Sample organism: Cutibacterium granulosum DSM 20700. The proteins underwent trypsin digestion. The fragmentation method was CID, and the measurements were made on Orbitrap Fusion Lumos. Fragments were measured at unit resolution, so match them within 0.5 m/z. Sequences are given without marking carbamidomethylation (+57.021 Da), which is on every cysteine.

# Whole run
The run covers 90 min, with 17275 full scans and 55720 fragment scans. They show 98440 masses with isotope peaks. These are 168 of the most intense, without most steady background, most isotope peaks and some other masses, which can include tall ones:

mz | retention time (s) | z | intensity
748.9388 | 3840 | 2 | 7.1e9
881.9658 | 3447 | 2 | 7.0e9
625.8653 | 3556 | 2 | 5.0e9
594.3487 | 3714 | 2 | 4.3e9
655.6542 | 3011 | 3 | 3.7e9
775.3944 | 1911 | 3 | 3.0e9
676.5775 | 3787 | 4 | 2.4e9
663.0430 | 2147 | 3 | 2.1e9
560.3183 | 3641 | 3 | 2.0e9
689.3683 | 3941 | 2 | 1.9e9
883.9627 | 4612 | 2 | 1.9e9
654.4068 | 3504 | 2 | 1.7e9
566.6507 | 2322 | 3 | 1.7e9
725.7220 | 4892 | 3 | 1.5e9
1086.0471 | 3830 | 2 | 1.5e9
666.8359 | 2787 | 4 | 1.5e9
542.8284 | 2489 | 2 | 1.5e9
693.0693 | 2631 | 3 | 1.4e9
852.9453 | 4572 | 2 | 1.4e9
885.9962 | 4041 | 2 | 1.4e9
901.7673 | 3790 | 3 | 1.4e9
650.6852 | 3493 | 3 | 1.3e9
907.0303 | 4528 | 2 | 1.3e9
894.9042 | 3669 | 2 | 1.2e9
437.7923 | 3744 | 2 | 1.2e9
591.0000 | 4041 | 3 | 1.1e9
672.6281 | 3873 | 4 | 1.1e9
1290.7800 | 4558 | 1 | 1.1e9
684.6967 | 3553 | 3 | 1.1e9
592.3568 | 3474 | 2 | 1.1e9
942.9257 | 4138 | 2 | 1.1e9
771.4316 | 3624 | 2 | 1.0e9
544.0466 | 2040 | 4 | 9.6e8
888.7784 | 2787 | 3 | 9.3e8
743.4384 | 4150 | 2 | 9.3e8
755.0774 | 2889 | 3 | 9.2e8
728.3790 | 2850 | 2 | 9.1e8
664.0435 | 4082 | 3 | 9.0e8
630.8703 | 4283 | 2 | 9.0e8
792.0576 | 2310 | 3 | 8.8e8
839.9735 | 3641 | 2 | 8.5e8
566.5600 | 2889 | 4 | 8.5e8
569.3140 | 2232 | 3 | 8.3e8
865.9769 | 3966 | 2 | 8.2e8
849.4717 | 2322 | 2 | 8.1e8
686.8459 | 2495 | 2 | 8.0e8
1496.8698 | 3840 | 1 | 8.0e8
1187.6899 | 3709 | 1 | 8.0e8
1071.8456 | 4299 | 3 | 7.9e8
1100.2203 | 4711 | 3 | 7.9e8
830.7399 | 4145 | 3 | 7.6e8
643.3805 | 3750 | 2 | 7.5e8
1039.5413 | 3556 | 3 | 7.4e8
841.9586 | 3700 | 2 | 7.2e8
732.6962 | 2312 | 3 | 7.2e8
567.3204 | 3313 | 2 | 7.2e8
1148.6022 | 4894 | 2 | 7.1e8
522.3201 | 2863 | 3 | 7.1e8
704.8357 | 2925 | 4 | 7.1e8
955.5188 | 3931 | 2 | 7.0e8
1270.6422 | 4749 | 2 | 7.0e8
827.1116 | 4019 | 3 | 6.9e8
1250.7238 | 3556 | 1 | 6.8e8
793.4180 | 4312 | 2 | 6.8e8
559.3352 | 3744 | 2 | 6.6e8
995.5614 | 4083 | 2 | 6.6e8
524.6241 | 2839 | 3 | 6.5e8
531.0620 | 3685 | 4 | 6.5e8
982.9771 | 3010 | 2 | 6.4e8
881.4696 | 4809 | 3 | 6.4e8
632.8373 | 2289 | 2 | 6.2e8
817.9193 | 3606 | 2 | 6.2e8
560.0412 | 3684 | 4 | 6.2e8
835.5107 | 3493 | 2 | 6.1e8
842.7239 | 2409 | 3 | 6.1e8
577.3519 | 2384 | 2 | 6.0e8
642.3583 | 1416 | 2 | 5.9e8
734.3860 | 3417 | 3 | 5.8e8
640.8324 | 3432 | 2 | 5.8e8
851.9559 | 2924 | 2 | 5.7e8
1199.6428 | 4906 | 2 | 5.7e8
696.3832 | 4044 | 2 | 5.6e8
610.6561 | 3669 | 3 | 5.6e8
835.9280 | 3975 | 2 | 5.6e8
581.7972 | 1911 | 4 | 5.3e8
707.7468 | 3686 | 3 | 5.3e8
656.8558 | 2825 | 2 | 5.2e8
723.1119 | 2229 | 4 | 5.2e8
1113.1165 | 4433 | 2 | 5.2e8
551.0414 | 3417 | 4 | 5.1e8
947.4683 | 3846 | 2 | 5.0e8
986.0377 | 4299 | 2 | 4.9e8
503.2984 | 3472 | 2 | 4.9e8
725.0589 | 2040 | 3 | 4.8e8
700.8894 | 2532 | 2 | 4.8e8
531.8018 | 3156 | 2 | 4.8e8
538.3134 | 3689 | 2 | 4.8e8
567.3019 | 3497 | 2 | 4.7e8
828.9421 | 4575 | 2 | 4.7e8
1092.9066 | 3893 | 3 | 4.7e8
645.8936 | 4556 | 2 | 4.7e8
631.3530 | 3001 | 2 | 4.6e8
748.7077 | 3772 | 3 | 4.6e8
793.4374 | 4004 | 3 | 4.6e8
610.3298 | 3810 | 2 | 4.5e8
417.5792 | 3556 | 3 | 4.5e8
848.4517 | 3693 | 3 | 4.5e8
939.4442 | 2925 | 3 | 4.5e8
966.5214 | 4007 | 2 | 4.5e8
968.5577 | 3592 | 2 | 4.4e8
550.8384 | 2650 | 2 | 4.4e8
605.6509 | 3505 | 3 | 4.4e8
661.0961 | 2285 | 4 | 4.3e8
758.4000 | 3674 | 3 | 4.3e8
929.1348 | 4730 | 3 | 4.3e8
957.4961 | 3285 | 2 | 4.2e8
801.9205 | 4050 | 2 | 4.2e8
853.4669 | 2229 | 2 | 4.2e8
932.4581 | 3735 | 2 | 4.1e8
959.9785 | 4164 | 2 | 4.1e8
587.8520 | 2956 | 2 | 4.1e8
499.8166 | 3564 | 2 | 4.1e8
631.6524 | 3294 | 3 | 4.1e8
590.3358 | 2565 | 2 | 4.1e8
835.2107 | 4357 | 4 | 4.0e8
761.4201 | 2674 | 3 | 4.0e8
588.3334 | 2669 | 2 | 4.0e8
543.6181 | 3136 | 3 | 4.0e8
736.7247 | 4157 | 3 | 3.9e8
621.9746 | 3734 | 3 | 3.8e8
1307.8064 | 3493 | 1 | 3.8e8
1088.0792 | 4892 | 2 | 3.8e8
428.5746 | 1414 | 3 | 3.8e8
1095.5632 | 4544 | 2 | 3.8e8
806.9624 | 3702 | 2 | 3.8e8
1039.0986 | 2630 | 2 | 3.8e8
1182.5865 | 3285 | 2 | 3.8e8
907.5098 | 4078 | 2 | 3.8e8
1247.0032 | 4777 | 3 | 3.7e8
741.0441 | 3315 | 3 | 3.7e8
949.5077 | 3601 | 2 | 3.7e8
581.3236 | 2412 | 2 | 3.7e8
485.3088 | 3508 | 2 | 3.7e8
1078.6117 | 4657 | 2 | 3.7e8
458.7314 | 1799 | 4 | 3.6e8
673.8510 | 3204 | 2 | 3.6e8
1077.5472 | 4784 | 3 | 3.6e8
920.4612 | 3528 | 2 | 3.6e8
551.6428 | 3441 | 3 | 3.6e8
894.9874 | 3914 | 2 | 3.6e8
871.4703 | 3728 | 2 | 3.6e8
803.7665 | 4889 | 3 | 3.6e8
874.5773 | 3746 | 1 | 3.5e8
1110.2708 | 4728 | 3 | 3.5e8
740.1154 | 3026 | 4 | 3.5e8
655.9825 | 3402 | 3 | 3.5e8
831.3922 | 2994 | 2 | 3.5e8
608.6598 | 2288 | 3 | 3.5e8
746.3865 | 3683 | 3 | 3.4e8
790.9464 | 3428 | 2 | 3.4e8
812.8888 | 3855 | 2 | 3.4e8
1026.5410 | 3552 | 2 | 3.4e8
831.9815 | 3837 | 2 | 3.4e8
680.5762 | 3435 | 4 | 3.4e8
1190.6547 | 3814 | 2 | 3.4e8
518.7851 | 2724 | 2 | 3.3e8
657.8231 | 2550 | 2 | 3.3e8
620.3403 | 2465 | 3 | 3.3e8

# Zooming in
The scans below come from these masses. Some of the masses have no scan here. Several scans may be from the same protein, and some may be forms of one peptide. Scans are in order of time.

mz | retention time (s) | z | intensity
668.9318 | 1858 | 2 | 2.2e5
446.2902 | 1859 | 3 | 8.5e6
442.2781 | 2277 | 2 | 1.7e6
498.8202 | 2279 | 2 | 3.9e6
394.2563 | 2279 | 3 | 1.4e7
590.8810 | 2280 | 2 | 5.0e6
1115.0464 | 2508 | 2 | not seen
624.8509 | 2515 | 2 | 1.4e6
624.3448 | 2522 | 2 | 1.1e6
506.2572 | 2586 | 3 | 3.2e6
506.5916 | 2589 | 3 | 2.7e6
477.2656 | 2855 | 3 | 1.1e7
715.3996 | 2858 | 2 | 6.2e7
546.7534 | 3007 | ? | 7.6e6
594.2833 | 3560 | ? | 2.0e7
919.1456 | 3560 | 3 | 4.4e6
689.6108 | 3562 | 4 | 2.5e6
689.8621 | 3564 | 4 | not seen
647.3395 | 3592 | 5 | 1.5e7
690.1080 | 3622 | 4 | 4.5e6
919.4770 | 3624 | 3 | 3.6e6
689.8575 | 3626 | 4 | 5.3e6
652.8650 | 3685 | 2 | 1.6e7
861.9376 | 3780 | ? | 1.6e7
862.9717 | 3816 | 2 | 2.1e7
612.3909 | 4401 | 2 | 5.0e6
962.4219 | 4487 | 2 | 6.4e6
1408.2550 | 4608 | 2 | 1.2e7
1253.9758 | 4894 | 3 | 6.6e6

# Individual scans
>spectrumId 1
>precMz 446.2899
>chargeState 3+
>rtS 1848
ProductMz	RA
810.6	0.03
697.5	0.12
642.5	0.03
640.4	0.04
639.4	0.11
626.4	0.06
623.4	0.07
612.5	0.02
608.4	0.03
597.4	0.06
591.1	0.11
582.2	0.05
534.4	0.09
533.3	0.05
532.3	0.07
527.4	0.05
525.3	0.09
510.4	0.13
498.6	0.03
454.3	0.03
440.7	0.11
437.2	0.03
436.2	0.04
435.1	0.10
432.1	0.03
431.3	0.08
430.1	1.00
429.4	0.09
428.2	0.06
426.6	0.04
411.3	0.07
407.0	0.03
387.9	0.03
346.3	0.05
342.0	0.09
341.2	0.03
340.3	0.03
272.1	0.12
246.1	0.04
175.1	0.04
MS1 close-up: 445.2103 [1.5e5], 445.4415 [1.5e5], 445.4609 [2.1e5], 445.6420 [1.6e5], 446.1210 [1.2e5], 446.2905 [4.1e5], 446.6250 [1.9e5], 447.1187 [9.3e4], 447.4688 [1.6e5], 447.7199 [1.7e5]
Peak annotations: 175.1: y1 +R, 272.1: y2 +P, 428.2: y3 +R, 527.4: y4 +V, 407.0: y7^2 +TAL, 534.4: y10^2 +ALA, 591.1: y11^2 +L, 341.2: b3 +RLA, 454.3: b4 +L, 626.4: b6 +AT, 697.5: b7 +A, 810.6: b8 +L, 411.3: y3-NH3, 510.4: y4-NH3, 623.4: y5-NH3, 608.4: b6-H2O, 525.3: b5 or y10-H2O^2, 440.7: parent-H2O^3
Candidate sequences:
1) RLALATALVRPR (confidence 0.99)
From: ABC transporter ATP-binding protein (H641_05853, U1EXK7)

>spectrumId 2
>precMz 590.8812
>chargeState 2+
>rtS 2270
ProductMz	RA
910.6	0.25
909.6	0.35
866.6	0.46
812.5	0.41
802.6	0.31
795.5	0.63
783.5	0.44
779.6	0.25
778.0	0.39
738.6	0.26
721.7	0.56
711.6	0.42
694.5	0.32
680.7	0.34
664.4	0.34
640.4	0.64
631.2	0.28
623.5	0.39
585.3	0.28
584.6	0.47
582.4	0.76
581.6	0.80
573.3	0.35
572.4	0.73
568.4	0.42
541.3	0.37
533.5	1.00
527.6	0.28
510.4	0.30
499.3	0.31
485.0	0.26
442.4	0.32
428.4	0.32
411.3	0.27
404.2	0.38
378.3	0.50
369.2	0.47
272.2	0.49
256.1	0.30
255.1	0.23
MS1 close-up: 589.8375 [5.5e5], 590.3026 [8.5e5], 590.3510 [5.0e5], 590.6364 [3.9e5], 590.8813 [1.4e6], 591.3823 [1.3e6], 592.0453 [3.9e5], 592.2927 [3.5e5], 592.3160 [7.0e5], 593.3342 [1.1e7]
Relative to scan 1, this peptide measures about 156.10 Da lighter. Shared peaks include that scan's y2, y3 and y4. Moved by the same mass: scan 1's b7 to 541.3 (b6 here).
Peak annotations: 272.2: y2 +PR, 428.4: y3 +R, 527.6: y4 +V, 640.4: y5 +L, 711.6: y6 +A, 812.5: y7 +T, 442.4: y8^2 +A, 369.2: b4, 541.3: b6 +TA, 909.6: b9 +LVR, 255.1: y2-NH3, 411.3: y3-NH3, 581.6: parent-H2O^2, 910.6: b9 isotope
Candidate sequences:
1) LALATALVRPR (confidence 0.99)
From: ABC transporter ATP-binding protein (H641_05853, U1EXK7)

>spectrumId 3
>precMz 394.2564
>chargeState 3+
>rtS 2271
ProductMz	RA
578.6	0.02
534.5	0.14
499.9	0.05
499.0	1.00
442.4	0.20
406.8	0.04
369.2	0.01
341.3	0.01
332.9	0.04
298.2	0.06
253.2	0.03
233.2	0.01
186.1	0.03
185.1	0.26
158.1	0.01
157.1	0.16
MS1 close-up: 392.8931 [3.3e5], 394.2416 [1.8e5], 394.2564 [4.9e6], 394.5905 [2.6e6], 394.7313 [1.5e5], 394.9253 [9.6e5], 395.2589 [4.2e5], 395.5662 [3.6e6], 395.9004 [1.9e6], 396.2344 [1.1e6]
Compared with scan 1, this peptide measures about 156.10 Da lighter. Recurring here: scan 1's y7^2 and y10^2. Shifted by that mass: that scan's b3 to 185.1 (b2 here), b4 to 298.2 (b3 here).
Peak annotations: 406.8: y7^2, 442.4: y8^2 +A, 499.0: y9^2 +L, 332.9: y9^3, 534.5: y10^2 +A, 185.1: b2 +LA, 298.2: b3 +L, 369.2: b4 +A, 157.1: a2 or y1-H2O
Candidate sequences:
1) LALATALVRPR (confidence 0.90)
From: ABC transporter ATP-binding protein (H641_05853, U1EXK7)

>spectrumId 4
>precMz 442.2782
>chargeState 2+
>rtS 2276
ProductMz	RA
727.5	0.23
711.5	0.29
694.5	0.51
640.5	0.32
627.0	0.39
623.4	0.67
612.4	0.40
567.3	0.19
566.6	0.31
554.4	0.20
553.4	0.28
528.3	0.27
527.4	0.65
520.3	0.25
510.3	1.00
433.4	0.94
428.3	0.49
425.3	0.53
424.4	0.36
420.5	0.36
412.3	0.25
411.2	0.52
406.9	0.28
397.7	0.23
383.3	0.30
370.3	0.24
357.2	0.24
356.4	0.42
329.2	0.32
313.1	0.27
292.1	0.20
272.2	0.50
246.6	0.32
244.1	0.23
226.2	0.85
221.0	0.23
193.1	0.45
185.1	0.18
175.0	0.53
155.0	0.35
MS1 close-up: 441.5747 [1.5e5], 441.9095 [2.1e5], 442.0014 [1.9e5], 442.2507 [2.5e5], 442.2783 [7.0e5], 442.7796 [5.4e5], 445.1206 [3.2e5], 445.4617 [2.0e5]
Relative to scan 2, the neutral mass is about 297.21 Da lighter. The peaks in common include scan 2's y2, y3, y4, y5 and y6. Shifted by that mass: scan 2's b6 to 244.1 (b3 here), b9 to 612.4 (b6 here).
Peak annotations: 175.0: y1 +R, 272.2: y2 +P, 428.3: y3 +R, 527.4: y4 +V, 640.5: y5 +L, 711.5: y6 +A, 356.4: y6^2, 406.9: y7^2 +T, 244.1: b3 +ATA, 612.4: b6 +LVR, 226.2: b3-H2O, 433.4: parent-H2O^2, 528.3: y4 isotope
Candidate sequences:
1) ATALVRPR (confidence 0.99)
From: ABC transporter ATP-binding protein (H641_05853, U1EXK7)

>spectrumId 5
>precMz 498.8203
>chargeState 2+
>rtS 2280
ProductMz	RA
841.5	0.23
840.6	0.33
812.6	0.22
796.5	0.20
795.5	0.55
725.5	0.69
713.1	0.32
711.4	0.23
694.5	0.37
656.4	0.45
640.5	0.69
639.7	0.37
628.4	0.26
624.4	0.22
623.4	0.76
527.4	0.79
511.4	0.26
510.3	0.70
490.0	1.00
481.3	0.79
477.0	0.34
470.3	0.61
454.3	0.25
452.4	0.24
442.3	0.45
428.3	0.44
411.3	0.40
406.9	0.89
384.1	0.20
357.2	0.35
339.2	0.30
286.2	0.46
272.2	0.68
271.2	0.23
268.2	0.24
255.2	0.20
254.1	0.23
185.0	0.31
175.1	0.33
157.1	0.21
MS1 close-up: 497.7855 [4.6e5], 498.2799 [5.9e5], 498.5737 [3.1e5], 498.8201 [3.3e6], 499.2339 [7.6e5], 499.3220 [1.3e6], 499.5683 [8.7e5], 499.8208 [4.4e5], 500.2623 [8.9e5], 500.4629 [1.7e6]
Compared with scan 4, this peptide measures about 113.08 Da heavier. The two peak together, so the shorter may have broken off the longer in the ion source. The peaks in common include that scan's y1, y2, y3, y4, y5, y6 and y7^2. Shifted by that mass: scan 4's b3 to 357.2 (b4 here), b6 to 725.5 (b7 here).
Peak annotations: 175.1: y1 +R, 272.2: y2 +P, 428.3: y3 +R, 527.4: y4 +V, 640.5: y5 +L, 711.4: y6 +A, 812.6: y7 +T, 406.9: y7^2, 442.3: y8^2 +A, 185.0: b2 +LA, 286.2: b3 +T, 357.2: b4 +A, 470.3: b5 +L, 725.5: b7 +VR, 254.1: y2-H2O, 268.2: b3-H2O, 339.2: b4-H2O, 452.4: b5-H2O, 157.1: a2 or y1-H2O, 490.0: parent-H2O^2
Candidate sequences:
1) LATALVRPR (confidence 0.99)
From: ABC transporter ATP-binding protein (H641_05853, U1EXK7)

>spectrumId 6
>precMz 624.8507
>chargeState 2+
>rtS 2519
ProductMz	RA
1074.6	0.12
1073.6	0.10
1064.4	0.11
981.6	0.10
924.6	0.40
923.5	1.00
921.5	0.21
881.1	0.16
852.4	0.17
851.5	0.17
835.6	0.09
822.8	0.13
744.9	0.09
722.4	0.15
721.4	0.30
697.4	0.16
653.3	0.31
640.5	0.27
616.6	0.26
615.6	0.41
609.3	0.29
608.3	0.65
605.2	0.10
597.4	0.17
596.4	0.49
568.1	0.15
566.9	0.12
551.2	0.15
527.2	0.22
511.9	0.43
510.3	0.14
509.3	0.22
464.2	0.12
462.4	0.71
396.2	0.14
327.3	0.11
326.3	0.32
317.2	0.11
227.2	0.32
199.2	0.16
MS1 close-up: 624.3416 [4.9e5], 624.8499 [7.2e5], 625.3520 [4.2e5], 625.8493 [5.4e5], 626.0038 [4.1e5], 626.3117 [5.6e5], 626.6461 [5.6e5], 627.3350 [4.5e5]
Peak annotations: 317.2: y3 +AAR, 464.2: y4 +M(ox), 551.2: y5 +S, 608.3: y6 +G, 721.4: y7 +I, 921.5: y9 +SL, 527.2: b5, 640.5: b6 +I, 697.4: b7 +G, 1073.6: b11, 396.2: b4-H2O, 509.3: b5-H2O, 615.6: parent-H2O^2, 609.3: y6 isotope, 722.4: y7 isotope
Candidate sequences:
1) VNISLIGSM(ox)AAR with an M+1 precursor (confidence 0.90)
From: Ferrous iron transport protein B (H641_07040, U1EWB9)

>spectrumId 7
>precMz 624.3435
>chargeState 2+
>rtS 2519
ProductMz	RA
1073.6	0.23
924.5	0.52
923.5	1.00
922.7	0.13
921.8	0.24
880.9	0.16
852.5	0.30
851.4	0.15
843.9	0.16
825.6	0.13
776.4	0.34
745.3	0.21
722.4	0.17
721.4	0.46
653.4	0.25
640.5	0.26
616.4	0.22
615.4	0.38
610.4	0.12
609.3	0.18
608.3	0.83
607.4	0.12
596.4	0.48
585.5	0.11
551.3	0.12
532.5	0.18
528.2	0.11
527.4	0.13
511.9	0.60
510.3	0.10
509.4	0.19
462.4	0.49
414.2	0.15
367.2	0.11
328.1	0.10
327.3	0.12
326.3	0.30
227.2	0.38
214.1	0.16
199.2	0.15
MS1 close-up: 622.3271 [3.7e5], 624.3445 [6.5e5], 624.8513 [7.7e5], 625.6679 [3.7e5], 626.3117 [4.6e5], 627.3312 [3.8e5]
Peak annotations: 551.3: y5, 608.3: y6 +G, 721.4: y7 +I, 214.1: b2 +VN, 327.3: b3 +I, 414.2: b4 +S, 527.4: b5 +L, 640.5: b6 +I, 1073.6: b11, 509.4: b5-H2O, 615.4: parent-H2O^2, 609.3: y6 isotope, 722.4: y7 isotope
Candidate sequences:
1) VNISLIGSM(ox)AAR (confidence 0.99)
From: Ferrous iron transport protein B (H641_07040, U1EWB9)

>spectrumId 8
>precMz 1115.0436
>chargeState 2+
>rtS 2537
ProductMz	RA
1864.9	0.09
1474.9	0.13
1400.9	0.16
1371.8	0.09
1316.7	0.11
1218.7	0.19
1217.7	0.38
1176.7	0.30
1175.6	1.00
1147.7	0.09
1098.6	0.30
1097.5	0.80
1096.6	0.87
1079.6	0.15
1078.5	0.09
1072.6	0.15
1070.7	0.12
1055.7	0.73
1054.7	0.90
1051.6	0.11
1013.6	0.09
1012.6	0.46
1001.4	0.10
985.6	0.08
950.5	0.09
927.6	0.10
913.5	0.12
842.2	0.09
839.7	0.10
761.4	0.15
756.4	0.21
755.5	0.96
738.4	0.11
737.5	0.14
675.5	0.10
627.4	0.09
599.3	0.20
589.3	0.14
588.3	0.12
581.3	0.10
Peak annotations: 761.4: y7, 1054.7: y10 +PPV, 1217.7: y11 +Y, 1316.7: y12 +V, 1864.9: y18, 1079.6: y21^2 +GVH, 842.2: b9, 913.5: b10 +A, 1012.6: b11 +V, 1175.6: b12 +Y, 588.3: b12^2, 1070.7: y21-H2O^2, 1147.7: a12, 1013.6: b11 isotope, 1055.7: y10 isotope, 1176.7: b12 isotope, 1218.7: y11 isotope
Candidate sequences:
1) AGVHSGDSMAVYPPVGMQQAVK (confidence 0.90)
From: Carbamoyl phosphate synthase large chain (carB, A0A9X5LSU7)

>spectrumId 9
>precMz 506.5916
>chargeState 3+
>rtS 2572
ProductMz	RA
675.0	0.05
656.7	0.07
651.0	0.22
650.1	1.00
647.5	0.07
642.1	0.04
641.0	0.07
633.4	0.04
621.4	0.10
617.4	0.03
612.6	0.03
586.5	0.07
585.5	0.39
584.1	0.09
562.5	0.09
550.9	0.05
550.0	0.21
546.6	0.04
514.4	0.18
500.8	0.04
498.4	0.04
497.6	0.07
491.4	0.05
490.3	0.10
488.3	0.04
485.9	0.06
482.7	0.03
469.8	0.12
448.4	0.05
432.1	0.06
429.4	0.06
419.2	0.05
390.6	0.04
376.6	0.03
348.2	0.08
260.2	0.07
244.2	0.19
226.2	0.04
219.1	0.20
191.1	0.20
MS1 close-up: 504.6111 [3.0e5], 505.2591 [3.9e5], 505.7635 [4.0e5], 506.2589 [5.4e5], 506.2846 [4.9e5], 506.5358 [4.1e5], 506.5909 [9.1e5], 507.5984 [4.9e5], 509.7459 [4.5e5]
Peak annotations: 621.4: y5, 429.4: y7^2 +HV, 485.9: y8^2 +L, 514.4: y9^2 +G, 550.0: y10^2 +A, 585.5: y11^2 +A, 650.1: y12^2 +E, 219.1: b2 +AF, 348.2: b3 +E, 419.2: b4 +A, 490.3: b5 +A, 191.1: a2
Candidate sequences:
1) AFEAAGLHVPEYGR with an M+1 precursor (confidence 0.99)
From: Carbamoyl phosphate synthase large chain (carB, A0A9X5LSU7)

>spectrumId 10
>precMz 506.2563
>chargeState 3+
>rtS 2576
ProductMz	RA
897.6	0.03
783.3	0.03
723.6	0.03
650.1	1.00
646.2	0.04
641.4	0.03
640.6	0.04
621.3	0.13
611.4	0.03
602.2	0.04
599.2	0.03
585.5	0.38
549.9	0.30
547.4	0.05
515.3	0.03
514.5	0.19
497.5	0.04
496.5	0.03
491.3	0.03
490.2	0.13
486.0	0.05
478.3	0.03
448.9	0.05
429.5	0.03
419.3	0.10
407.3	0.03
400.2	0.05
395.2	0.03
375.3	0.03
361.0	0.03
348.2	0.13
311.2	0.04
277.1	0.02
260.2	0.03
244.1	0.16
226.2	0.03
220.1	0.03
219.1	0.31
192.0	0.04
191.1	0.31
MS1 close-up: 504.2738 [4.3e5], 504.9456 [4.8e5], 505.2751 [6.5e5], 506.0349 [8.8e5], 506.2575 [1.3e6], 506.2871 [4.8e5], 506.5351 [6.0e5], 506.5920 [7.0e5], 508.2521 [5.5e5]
Peak annotations: 395.2: y3 +YGR, 621.3: y5 +PE, 311.2: y5^2, 429.5: y7^2 +HV, 486.0: y8^2 +L, 514.5: y9^2 +G, 549.9: y10^2 +A, 585.5: y11^2 +A, 650.1: y12^2 +E, 723.6: y13^2 +F, 219.1: b2 +AF, 348.2: b3 +E, 419.3: b4 +A, 490.2: b5 +A, 547.4: b6 +G, 448.9: b9^2 +LHV, 497.5: b10^2 +P, 191.1: a2, 491.3: b5 isotope
Candidate sequences:
1) AFEAAGLHVPEYGR (confidence 0.99)
From: Carbamoyl phosphate synthase large chain (carB, A0A9X5LSU7)

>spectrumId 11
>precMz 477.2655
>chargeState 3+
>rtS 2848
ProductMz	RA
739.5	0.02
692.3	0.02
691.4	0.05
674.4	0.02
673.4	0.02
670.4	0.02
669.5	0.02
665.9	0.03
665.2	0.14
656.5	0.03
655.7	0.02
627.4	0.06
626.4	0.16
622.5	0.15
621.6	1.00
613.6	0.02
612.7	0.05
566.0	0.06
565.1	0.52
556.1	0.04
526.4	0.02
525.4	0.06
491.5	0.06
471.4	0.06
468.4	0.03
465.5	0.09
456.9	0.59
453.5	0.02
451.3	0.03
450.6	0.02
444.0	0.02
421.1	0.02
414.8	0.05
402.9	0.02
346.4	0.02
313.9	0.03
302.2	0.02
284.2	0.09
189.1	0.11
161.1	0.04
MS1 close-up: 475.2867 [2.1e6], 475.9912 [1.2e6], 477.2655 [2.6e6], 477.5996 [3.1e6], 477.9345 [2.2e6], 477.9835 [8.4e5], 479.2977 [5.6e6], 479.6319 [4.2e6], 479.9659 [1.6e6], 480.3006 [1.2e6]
Peak annotations: 468.4: y4, 525.4: y5 +G, 626.4: y6 +T, 313.9: y6^2, 739.5: y7 +L, 491.5: y9^2 +NQ, 565.1: y10^2 +F, 621.6: y11^2 +I, 665.2: y12^2 +S, 189.1: b2 +TS, 302.2: b3 +I, 691.4: b6 +FNQ, 451.3: y4-NH3, 284.2: b3-H2O, 673.4: b6-H2O, 161.1: a2, 526.4: y5 isotope, 627.4: y6 isotope, 692.3: b6 isotope
Candidate sequences:
1) TSIFNQLTGLHAK (confidence 0.99)
From: Ferrous iron transport protein B (H641_07040, U1EWB9)

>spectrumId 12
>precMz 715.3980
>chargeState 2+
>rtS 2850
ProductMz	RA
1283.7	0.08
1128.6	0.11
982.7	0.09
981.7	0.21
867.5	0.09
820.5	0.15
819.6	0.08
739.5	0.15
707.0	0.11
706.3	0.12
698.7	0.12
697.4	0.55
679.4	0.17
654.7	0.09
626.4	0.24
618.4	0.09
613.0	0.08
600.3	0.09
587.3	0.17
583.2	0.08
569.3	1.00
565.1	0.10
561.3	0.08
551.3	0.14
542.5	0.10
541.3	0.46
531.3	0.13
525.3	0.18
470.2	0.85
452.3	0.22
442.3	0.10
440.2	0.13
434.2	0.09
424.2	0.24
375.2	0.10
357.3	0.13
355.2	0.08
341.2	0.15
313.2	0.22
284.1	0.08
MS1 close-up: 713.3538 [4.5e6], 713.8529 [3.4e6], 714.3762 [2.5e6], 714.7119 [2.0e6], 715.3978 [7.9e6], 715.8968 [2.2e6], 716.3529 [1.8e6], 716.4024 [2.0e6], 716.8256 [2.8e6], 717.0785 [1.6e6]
Same neutral mass as scan 11, at another charge and at about the same time. Shared peaks include that scan's y5, y6, y7 and y10^2.
Peak annotations: 355.2: y3 +HAK, 525.3: y5 +GL, 626.4: y6 +T, 739.5: y7 +L, 867.5: y8 +Q, 981.7: y9 +N, 1128.6: y10 +F, 565.1: y10^2, 1283.7: b12, 284.1: b3-H2O, 706.3: parent-H2O^2, 982.7: y9 isotope
Candidate sequences:
1) TSIFNQLTGLHAK (confidence 0.99)
From: Ferrous iron transport protein B (H641_07040, U1EWB9)

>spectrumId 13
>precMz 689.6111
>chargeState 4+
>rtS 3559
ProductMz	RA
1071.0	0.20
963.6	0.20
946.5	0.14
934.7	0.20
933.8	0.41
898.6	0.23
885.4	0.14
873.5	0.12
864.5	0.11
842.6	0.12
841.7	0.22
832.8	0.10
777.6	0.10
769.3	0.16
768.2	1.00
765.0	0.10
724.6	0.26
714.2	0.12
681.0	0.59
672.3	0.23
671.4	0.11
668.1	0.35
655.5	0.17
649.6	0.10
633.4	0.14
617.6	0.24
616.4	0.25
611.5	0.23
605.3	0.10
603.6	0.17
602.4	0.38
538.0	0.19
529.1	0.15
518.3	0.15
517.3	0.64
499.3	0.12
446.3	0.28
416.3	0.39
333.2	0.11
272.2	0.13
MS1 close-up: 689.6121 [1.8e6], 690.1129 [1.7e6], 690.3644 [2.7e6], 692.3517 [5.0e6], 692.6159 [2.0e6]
Peak annotations: 333.2: y3 +TGR, 446.3: y4 +L, 517.3: y5 +A, 616.4: y6 +V, 668.1: y13^2, 724.6: y14^2 +L, 768.2: y15^2 +S, 841.7: y16^2 +F, 885.4: y17^2 +S, 873.5: b8, 538.0: b10^2 +NS, 611.5: b11^2 +F, 681.0: b19^3, 1071.0: b20^2 +V, 714.2: b20^3, 499.3: y5-H2O or y10^2, 518.3: y5 isotope
Candidate sequences:
1) SYGDHTIVNSFSLTVHPGQVVALTGR (confidence 0.99)
From: ABC transporter ATP-binding protein (H641_05853, U1EXK7)

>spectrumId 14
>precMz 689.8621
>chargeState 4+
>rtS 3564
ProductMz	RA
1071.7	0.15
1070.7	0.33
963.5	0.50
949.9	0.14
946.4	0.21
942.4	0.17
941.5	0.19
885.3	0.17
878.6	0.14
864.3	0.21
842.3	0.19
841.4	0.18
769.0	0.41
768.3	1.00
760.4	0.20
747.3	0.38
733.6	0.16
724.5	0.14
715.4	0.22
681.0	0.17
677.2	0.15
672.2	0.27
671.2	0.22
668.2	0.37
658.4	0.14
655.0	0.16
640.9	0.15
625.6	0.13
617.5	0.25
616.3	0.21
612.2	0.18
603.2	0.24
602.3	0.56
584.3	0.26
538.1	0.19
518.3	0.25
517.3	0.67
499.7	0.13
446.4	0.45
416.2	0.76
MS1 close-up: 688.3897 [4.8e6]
Peak annotations: 446.4: y4, 517.3: y5 +A, 616.3: y6 +V, 715.4: y7 +V, 617.5: y12^2, 668.2: y13^2 +T, 724.5: y14^2 +L, 768.3: y15^2 +S, 841.4: y16^2 +F, 885.3: y17^2 +S, 655.0: b12^2, 1070.7: b20^2, 747.3: b21^3 +V, 842.3: b24^3 +ALT, 518.3: y5 isotope
Candidate sequences:
1) SYGDHTIVNSFSLTVHPGQVVALTGR with an M+1 precursor (confidence 0.95)
From: ABC transporter ATP-binding protein (H641_05853, U1EXK7)

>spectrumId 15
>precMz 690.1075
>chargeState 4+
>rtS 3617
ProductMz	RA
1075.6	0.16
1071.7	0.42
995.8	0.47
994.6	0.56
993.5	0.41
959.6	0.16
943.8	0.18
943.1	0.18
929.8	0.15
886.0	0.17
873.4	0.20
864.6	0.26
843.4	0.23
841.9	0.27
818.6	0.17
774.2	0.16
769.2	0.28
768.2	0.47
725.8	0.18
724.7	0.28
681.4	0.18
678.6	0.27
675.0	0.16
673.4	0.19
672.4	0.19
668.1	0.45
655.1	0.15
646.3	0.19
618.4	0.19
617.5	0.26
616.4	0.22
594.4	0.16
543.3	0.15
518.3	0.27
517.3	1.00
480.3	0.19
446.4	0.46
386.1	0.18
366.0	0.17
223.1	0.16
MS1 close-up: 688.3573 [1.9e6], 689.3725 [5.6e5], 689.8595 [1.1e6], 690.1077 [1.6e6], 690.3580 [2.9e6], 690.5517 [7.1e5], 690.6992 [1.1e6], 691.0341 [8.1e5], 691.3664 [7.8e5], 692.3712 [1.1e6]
Peak annotations: 446.4: y4, 517.3: y5 +A, 616.4: y6 +V, 843.4: y8 +QV, 617.5: y12^2, 668.1: y13^2 +T, 724.7: y14^2 +L, 768.2: y15^2 +S, 841.9: y16^2 +F, 774.2: b7, 873.4: b8 +V, 681.4: b19^3, 223.1: a2, 518.3: y5 isotope
Candidate sequences:
1) SYGDHTIVN(deam)SFSLTVHPGQVVALTGR with an M+1 precursor (confidence 0.60)
2) SYGDHTIVNSFSLTVHPGQ(deam)VVALTGR with an M+1 precursor (confidence 0.20)
3) SYGDHTIVN(deam)SFSLTVHPGQ(deam)VVALTGR (confidence 0.10)
A deamidated peptide is hard to tell from a heavier isotope of the unmodified one.
From: ABC transporter ATP-binding protein (H641_05853, U1EXK7)

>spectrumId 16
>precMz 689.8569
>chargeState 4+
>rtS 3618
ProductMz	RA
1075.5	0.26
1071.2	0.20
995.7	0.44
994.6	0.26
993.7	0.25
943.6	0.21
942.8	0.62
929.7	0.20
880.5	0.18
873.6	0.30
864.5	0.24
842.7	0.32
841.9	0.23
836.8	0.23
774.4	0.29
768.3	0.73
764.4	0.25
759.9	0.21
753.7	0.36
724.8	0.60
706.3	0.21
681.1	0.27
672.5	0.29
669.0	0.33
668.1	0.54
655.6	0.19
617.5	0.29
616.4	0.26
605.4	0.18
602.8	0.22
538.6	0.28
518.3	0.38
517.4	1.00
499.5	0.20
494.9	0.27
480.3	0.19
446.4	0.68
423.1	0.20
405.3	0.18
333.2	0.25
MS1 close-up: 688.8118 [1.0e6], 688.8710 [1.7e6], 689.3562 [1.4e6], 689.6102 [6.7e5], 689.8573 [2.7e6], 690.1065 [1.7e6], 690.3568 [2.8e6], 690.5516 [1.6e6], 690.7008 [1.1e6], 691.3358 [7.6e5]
Against scan 13, the neutral mass is about 0.98 Da heavier. The peaks in common include that scan's b20^2, y3, y4, y5, y6, y13^2, y14^2 and y15^2.
Peak annotations: 333.2: y3 +TGR, 446.4: y4 +L, 517.4: y5 +A, 616.4: y6 +V, 617.5: y12^2, 668.1: y13^2 +T, 724.8: y14^2 +L, 768.3: y15^2 +S, 942.8: y18^2 +N(deam)SF, 423.1: b4, 774.4: b7 +HTI, 873.6: b8 +V, 494.9: b9^2 +N(deam), 1075.5: b10 +S, 880.5: b16^2, 1071.2: b20^2, 842.7: b24^3, 518.3: y5 isotope
Candidate sequences:
1) SYGDHTIVN(deam)SFSLTVHPGQVVALTGR (confidence 0.85)
2) another sequence or form (confidence 0.15)
From: ABC transporter ATP-binding protein (H641_05853, U1EXK7)

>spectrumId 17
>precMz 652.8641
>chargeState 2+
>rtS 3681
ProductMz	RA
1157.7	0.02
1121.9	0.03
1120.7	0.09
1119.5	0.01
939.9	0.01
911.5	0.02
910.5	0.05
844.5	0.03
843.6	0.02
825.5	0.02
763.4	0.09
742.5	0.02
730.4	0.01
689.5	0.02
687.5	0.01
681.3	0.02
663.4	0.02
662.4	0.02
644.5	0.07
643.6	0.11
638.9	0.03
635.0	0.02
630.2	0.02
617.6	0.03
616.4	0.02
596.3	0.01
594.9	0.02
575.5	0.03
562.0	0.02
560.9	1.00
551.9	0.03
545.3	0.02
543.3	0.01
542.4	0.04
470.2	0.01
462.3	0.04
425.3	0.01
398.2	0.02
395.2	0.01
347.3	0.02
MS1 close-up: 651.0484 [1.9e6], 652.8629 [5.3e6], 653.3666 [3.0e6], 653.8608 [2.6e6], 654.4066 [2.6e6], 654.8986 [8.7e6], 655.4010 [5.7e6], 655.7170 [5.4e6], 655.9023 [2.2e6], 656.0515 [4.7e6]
Peak annotations: 347.3: y3 +TAR, 462.3: y4 +D, 575.5: y5 +L, 662.4: y6 +S, 763.4: y7 +T, 910.5: y8 +F, 1120.7: y10 +PL, 560.9: y10^2, 617.6: y11^2 +I, 542.4: b5, 843.6: b8 +TSL, 551.9: y10-H2O^2, 825.5: b8-H2O, 543.3: b5 isotope, 911.5: y8 isotope
Candidate sequences:
1) AIPLFTSLDTAR (confidence 0.99)
From: Carbamoyl phosphate synthase large chain (carB, A0A9X5LSU7)

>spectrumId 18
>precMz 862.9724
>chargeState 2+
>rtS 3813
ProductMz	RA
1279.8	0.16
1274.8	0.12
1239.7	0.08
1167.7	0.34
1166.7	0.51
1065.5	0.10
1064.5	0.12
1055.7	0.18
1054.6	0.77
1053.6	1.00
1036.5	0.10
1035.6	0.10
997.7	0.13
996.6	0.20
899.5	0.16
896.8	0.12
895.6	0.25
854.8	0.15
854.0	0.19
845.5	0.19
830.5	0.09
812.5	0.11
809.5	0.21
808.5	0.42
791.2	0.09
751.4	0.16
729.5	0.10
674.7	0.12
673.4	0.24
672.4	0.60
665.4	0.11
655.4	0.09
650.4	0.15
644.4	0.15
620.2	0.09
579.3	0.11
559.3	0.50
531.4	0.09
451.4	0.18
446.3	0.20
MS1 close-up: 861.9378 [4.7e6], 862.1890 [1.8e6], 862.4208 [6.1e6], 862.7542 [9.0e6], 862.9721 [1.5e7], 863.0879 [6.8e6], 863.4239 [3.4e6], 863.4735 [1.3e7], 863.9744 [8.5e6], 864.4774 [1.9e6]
Peak annotations: 451.4: y3 +YLR, 579.3: y4 +Q, 650.4: y5 +A, 751.4: y6 +T, 808.5: y7 +G, 895.6: y8 +S, 996.6: y9 +T, 1053.6: y10 +G, 1166.7: y11 +I, 1279.8: y12 +L, 446.3: b4, 559.3: b5 +L, 672.4: b6 +I, 729.5: b7 +G, 830.5: b8 +T, 1274.8: b13, 1035.6: y10-H2O, 655.4: b6-NH3, 812.5: b8-H2O, 899.5: b9-H2O, 531.4: a5, 644.4: a6, 854.0: parent-H2O^2, 673.4: b6 isotope, 809.5: y7 isotope, 896.8: y8 isotope, 997.7: y9 isotope, 1054.6: y10 isotope, 1167.7: y11 isotope
Candidate sequences:
1) IGFQLIGTSGTAQYLR (confidence 0.99)
From: Carbamoyl phosphate synthase large chain (carB, A0A9X5LSU7)

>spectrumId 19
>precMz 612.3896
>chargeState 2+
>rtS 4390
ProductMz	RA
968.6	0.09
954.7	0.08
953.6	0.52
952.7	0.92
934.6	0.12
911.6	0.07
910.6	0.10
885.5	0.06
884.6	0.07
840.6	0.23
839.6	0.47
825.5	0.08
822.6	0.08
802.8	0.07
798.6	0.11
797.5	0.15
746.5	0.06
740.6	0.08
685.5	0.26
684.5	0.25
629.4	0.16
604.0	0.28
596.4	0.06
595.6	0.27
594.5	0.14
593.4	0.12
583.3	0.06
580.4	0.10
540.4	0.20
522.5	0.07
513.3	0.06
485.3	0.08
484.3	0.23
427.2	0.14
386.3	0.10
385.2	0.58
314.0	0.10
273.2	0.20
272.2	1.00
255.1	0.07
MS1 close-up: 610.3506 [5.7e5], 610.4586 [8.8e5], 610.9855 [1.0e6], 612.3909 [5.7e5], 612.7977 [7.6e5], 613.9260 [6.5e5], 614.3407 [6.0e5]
Peak annotations: 272.2: y2 +PR, 385.2: y3 +L, 484.3: y4 +V, 684.5: y6 +AE, 797.5: y7 +L, 910.6: y8 +L, 427.2: b4, 540.4: b5 +L, 740.6: b7 +AE, 839.6: b8 +V, 952.7: b9 +L, 255.1: y2-NH3, 593.4: b6-H2O, 934.6: b9-H2O, 386.3: y3 isotope, 485.3: y4 isotope, 840.6: b8 isotope, 911.6: y8 isotope, 953.6: b9 isotope
Candidate sequences:
1) SLLLLAEVLPR (confidence 0.99)
From: Ferrous iron transport protein B (H641_07040, U1EWB9)

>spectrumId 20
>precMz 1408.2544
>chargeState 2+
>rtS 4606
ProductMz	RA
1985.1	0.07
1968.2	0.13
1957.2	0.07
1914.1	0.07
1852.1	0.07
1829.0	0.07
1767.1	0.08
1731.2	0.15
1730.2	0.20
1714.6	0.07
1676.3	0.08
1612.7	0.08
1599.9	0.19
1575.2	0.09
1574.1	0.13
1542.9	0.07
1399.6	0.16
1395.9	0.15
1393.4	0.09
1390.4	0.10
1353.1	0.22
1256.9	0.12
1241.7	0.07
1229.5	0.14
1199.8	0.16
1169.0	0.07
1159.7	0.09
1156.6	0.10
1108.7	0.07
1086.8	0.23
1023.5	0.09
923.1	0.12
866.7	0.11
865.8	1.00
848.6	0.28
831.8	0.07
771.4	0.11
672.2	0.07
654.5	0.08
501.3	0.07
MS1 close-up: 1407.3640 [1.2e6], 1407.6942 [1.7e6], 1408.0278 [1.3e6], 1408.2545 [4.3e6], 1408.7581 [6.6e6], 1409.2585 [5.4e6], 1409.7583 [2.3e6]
Peak annotations: 501.3: y5, 848.6: y8 +PSY, 1730.2: y16, 865.8: y16^2, 923.1: y17^2 +D, 1023.5: y19^2 +AE, 771.4: b8, 1199.8: b12, 1599.9: b16, 1968.2: b19 +LVR, 1086.8: y10-NH3, 1395.9: y13-NH3, 1542.9: y14-NH3, 1957.2: y18-NH3, 654.5: b7-H2O, 1399.6: parent-H2O^2, 1731.2: y16 isotope
Candidate sequences:
1) SAEEALAVAEDLGFPVLVRPSYVIGGR (confidence 0.90)
From: Carbamoyl phosphate synthase large chain (carB, A0A9X5LSU7)

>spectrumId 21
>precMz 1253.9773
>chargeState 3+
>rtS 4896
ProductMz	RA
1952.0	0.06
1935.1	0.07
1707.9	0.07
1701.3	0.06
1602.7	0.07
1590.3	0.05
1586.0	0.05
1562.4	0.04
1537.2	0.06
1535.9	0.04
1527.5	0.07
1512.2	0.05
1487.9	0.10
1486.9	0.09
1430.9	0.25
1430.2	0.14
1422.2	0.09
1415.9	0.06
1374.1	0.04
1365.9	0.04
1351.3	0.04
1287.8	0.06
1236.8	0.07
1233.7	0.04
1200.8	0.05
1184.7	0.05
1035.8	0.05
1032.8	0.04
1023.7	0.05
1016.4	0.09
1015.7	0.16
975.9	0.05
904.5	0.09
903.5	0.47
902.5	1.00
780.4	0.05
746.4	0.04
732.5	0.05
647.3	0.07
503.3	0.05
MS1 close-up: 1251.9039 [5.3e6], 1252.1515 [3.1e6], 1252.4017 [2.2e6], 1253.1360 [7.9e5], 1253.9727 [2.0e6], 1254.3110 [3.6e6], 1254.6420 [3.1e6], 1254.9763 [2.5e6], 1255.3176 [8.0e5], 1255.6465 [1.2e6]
Peak annotations: 647.3: y6, 902.5: y9 +PGT, 1015.7: y10 +L, 1200.8: y12 +GQ, 1287.8: y13 +S, 1415.9: y14 +Q, 1486.9: y15 +A, 1586.0: y16 +V, 732.5: b14^2, 1430.2: b27^2, 1701.3: b33^2, 903.5: y9 isotope, 1487.9: y15 isotope
Candidate sequences:
1) AHGLVDADELVDEVLEEVQLVAQSGQLPGTLSSGQR (confidence 0.90)
From: ABC transporter ATP-binding protein (H641_05853, U1EXK7)

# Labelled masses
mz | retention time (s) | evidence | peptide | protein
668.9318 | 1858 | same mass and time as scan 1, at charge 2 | RLALATALVRPR | ABC transporter ATP-binding protein (U1EXK7)
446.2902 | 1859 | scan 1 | RLALATALVRPR | ABC transporter ATP-binding protein (U1EXK7)
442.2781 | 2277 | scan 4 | ATALVRPR | ABC transporter ATP-binding protein (U1EXK7)
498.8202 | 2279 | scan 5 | LATALVRPR | ABC transporter ATP-binding protein (U1EXK7)
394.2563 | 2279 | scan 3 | LALATALVRPR | ABC transporter ATP-binding protein (U1EXK7)
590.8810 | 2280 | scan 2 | LALATALVRPR | ABC transporter ATP-binding protein (U1EXK7)
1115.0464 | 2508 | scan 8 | AGVHSGDSMAVYPPVGMQQAVK | carB
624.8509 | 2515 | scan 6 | VNISLIGSM(ox)AAR with an M+1 precursor | Ferrous iron transport protein B (U1EWB9)
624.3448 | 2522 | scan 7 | VNISLIGSM(ox)AAR | Ferrous iron transport protein B (U1EWB9)
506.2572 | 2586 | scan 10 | AFEAAGLHVPEYGR | carB
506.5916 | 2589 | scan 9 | AFEAAGLHVPEYGR with an M+1 precursor | carB
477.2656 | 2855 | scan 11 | TSIFNQLTGLHAK | Ferrous iron transport protein B (U1EWB9)
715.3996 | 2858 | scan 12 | TSIFNQLTGLHAK | Ferrous iron transport protein B (U1EWB9)
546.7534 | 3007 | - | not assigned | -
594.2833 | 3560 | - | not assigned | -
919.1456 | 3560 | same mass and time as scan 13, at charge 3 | SYGDHTIVNSFSLTVHPGQVVALTGR | ABC transporter ATP-binding protein (U1EXK7)
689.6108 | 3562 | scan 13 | SYGDHTIVNSFSLTVHPGQVVALTGR | ABC transporter ATP-binding protein (U1EXK7)
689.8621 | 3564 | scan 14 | SYGDHTIVNSFSLTVHPGQVVALTGR with an M+1 precursor | ABC transporter ATP-binding protein (U1EXK7)
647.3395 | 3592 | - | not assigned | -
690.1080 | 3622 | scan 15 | SYGDHTIVN(deam)SFSLTVHPGQVVALTGR with an M+1 precursor (uncertain) | ABC transporter ATP-binding protein (U1EXK7)
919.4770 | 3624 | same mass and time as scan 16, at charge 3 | SYGDHTIVN(deam)SFSLTVHPGQVVALTGR | ABC transporter ATP-binding protein (U1EXK7)
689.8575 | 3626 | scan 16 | SYGDHTIVN(deam)SFSLTVHPGQVVALTGR | ABC transporter ATP-binding protein (U1EXK7)
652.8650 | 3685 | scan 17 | AIPLFTSLDTAR | carB
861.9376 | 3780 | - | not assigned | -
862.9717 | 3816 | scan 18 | IGFQLIGTSGTAQYLR | carB
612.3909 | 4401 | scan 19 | SLLLLAEVLPR | Ferrous iron transport protein B (U1EWB9)
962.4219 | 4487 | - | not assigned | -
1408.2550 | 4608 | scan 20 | SAEEALAVAEDLGFPVLVRPSYVIGGR | carB
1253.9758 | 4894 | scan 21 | AHGLVDADELVDEVLEEVQLVAQSGQLPGTLSSGQR | ABC transporter ATP-binding protein (U1EXK7)

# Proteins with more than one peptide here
- Scans 1, 2, 3, 4, 5, 13, 14, 15, 16 and 21: 6 peptides of ABC transporter ATP-binding protein (H641_05853, U1EXK7). These scans cover residues 16-41, 107-142 and 144-155 of its 214 residues.
- Scans 6, 7, 11, 12 and 19: 3 peptides of Ferrous iron transport protein B (H641_07040, U1EWB9). These scans cover residues 29-41, 114-124 and 534-545 of its 648 residues.
- Scans 8, 9, 10, 17, 18 and 20: 5 peptides of Carbamoyl phosphate synthase large chain (carB, A0A9X5LSU7). These scans cover residues 689-715, 776-797, 924-937, 960-975 and 1035-1046 of its 1062 residues.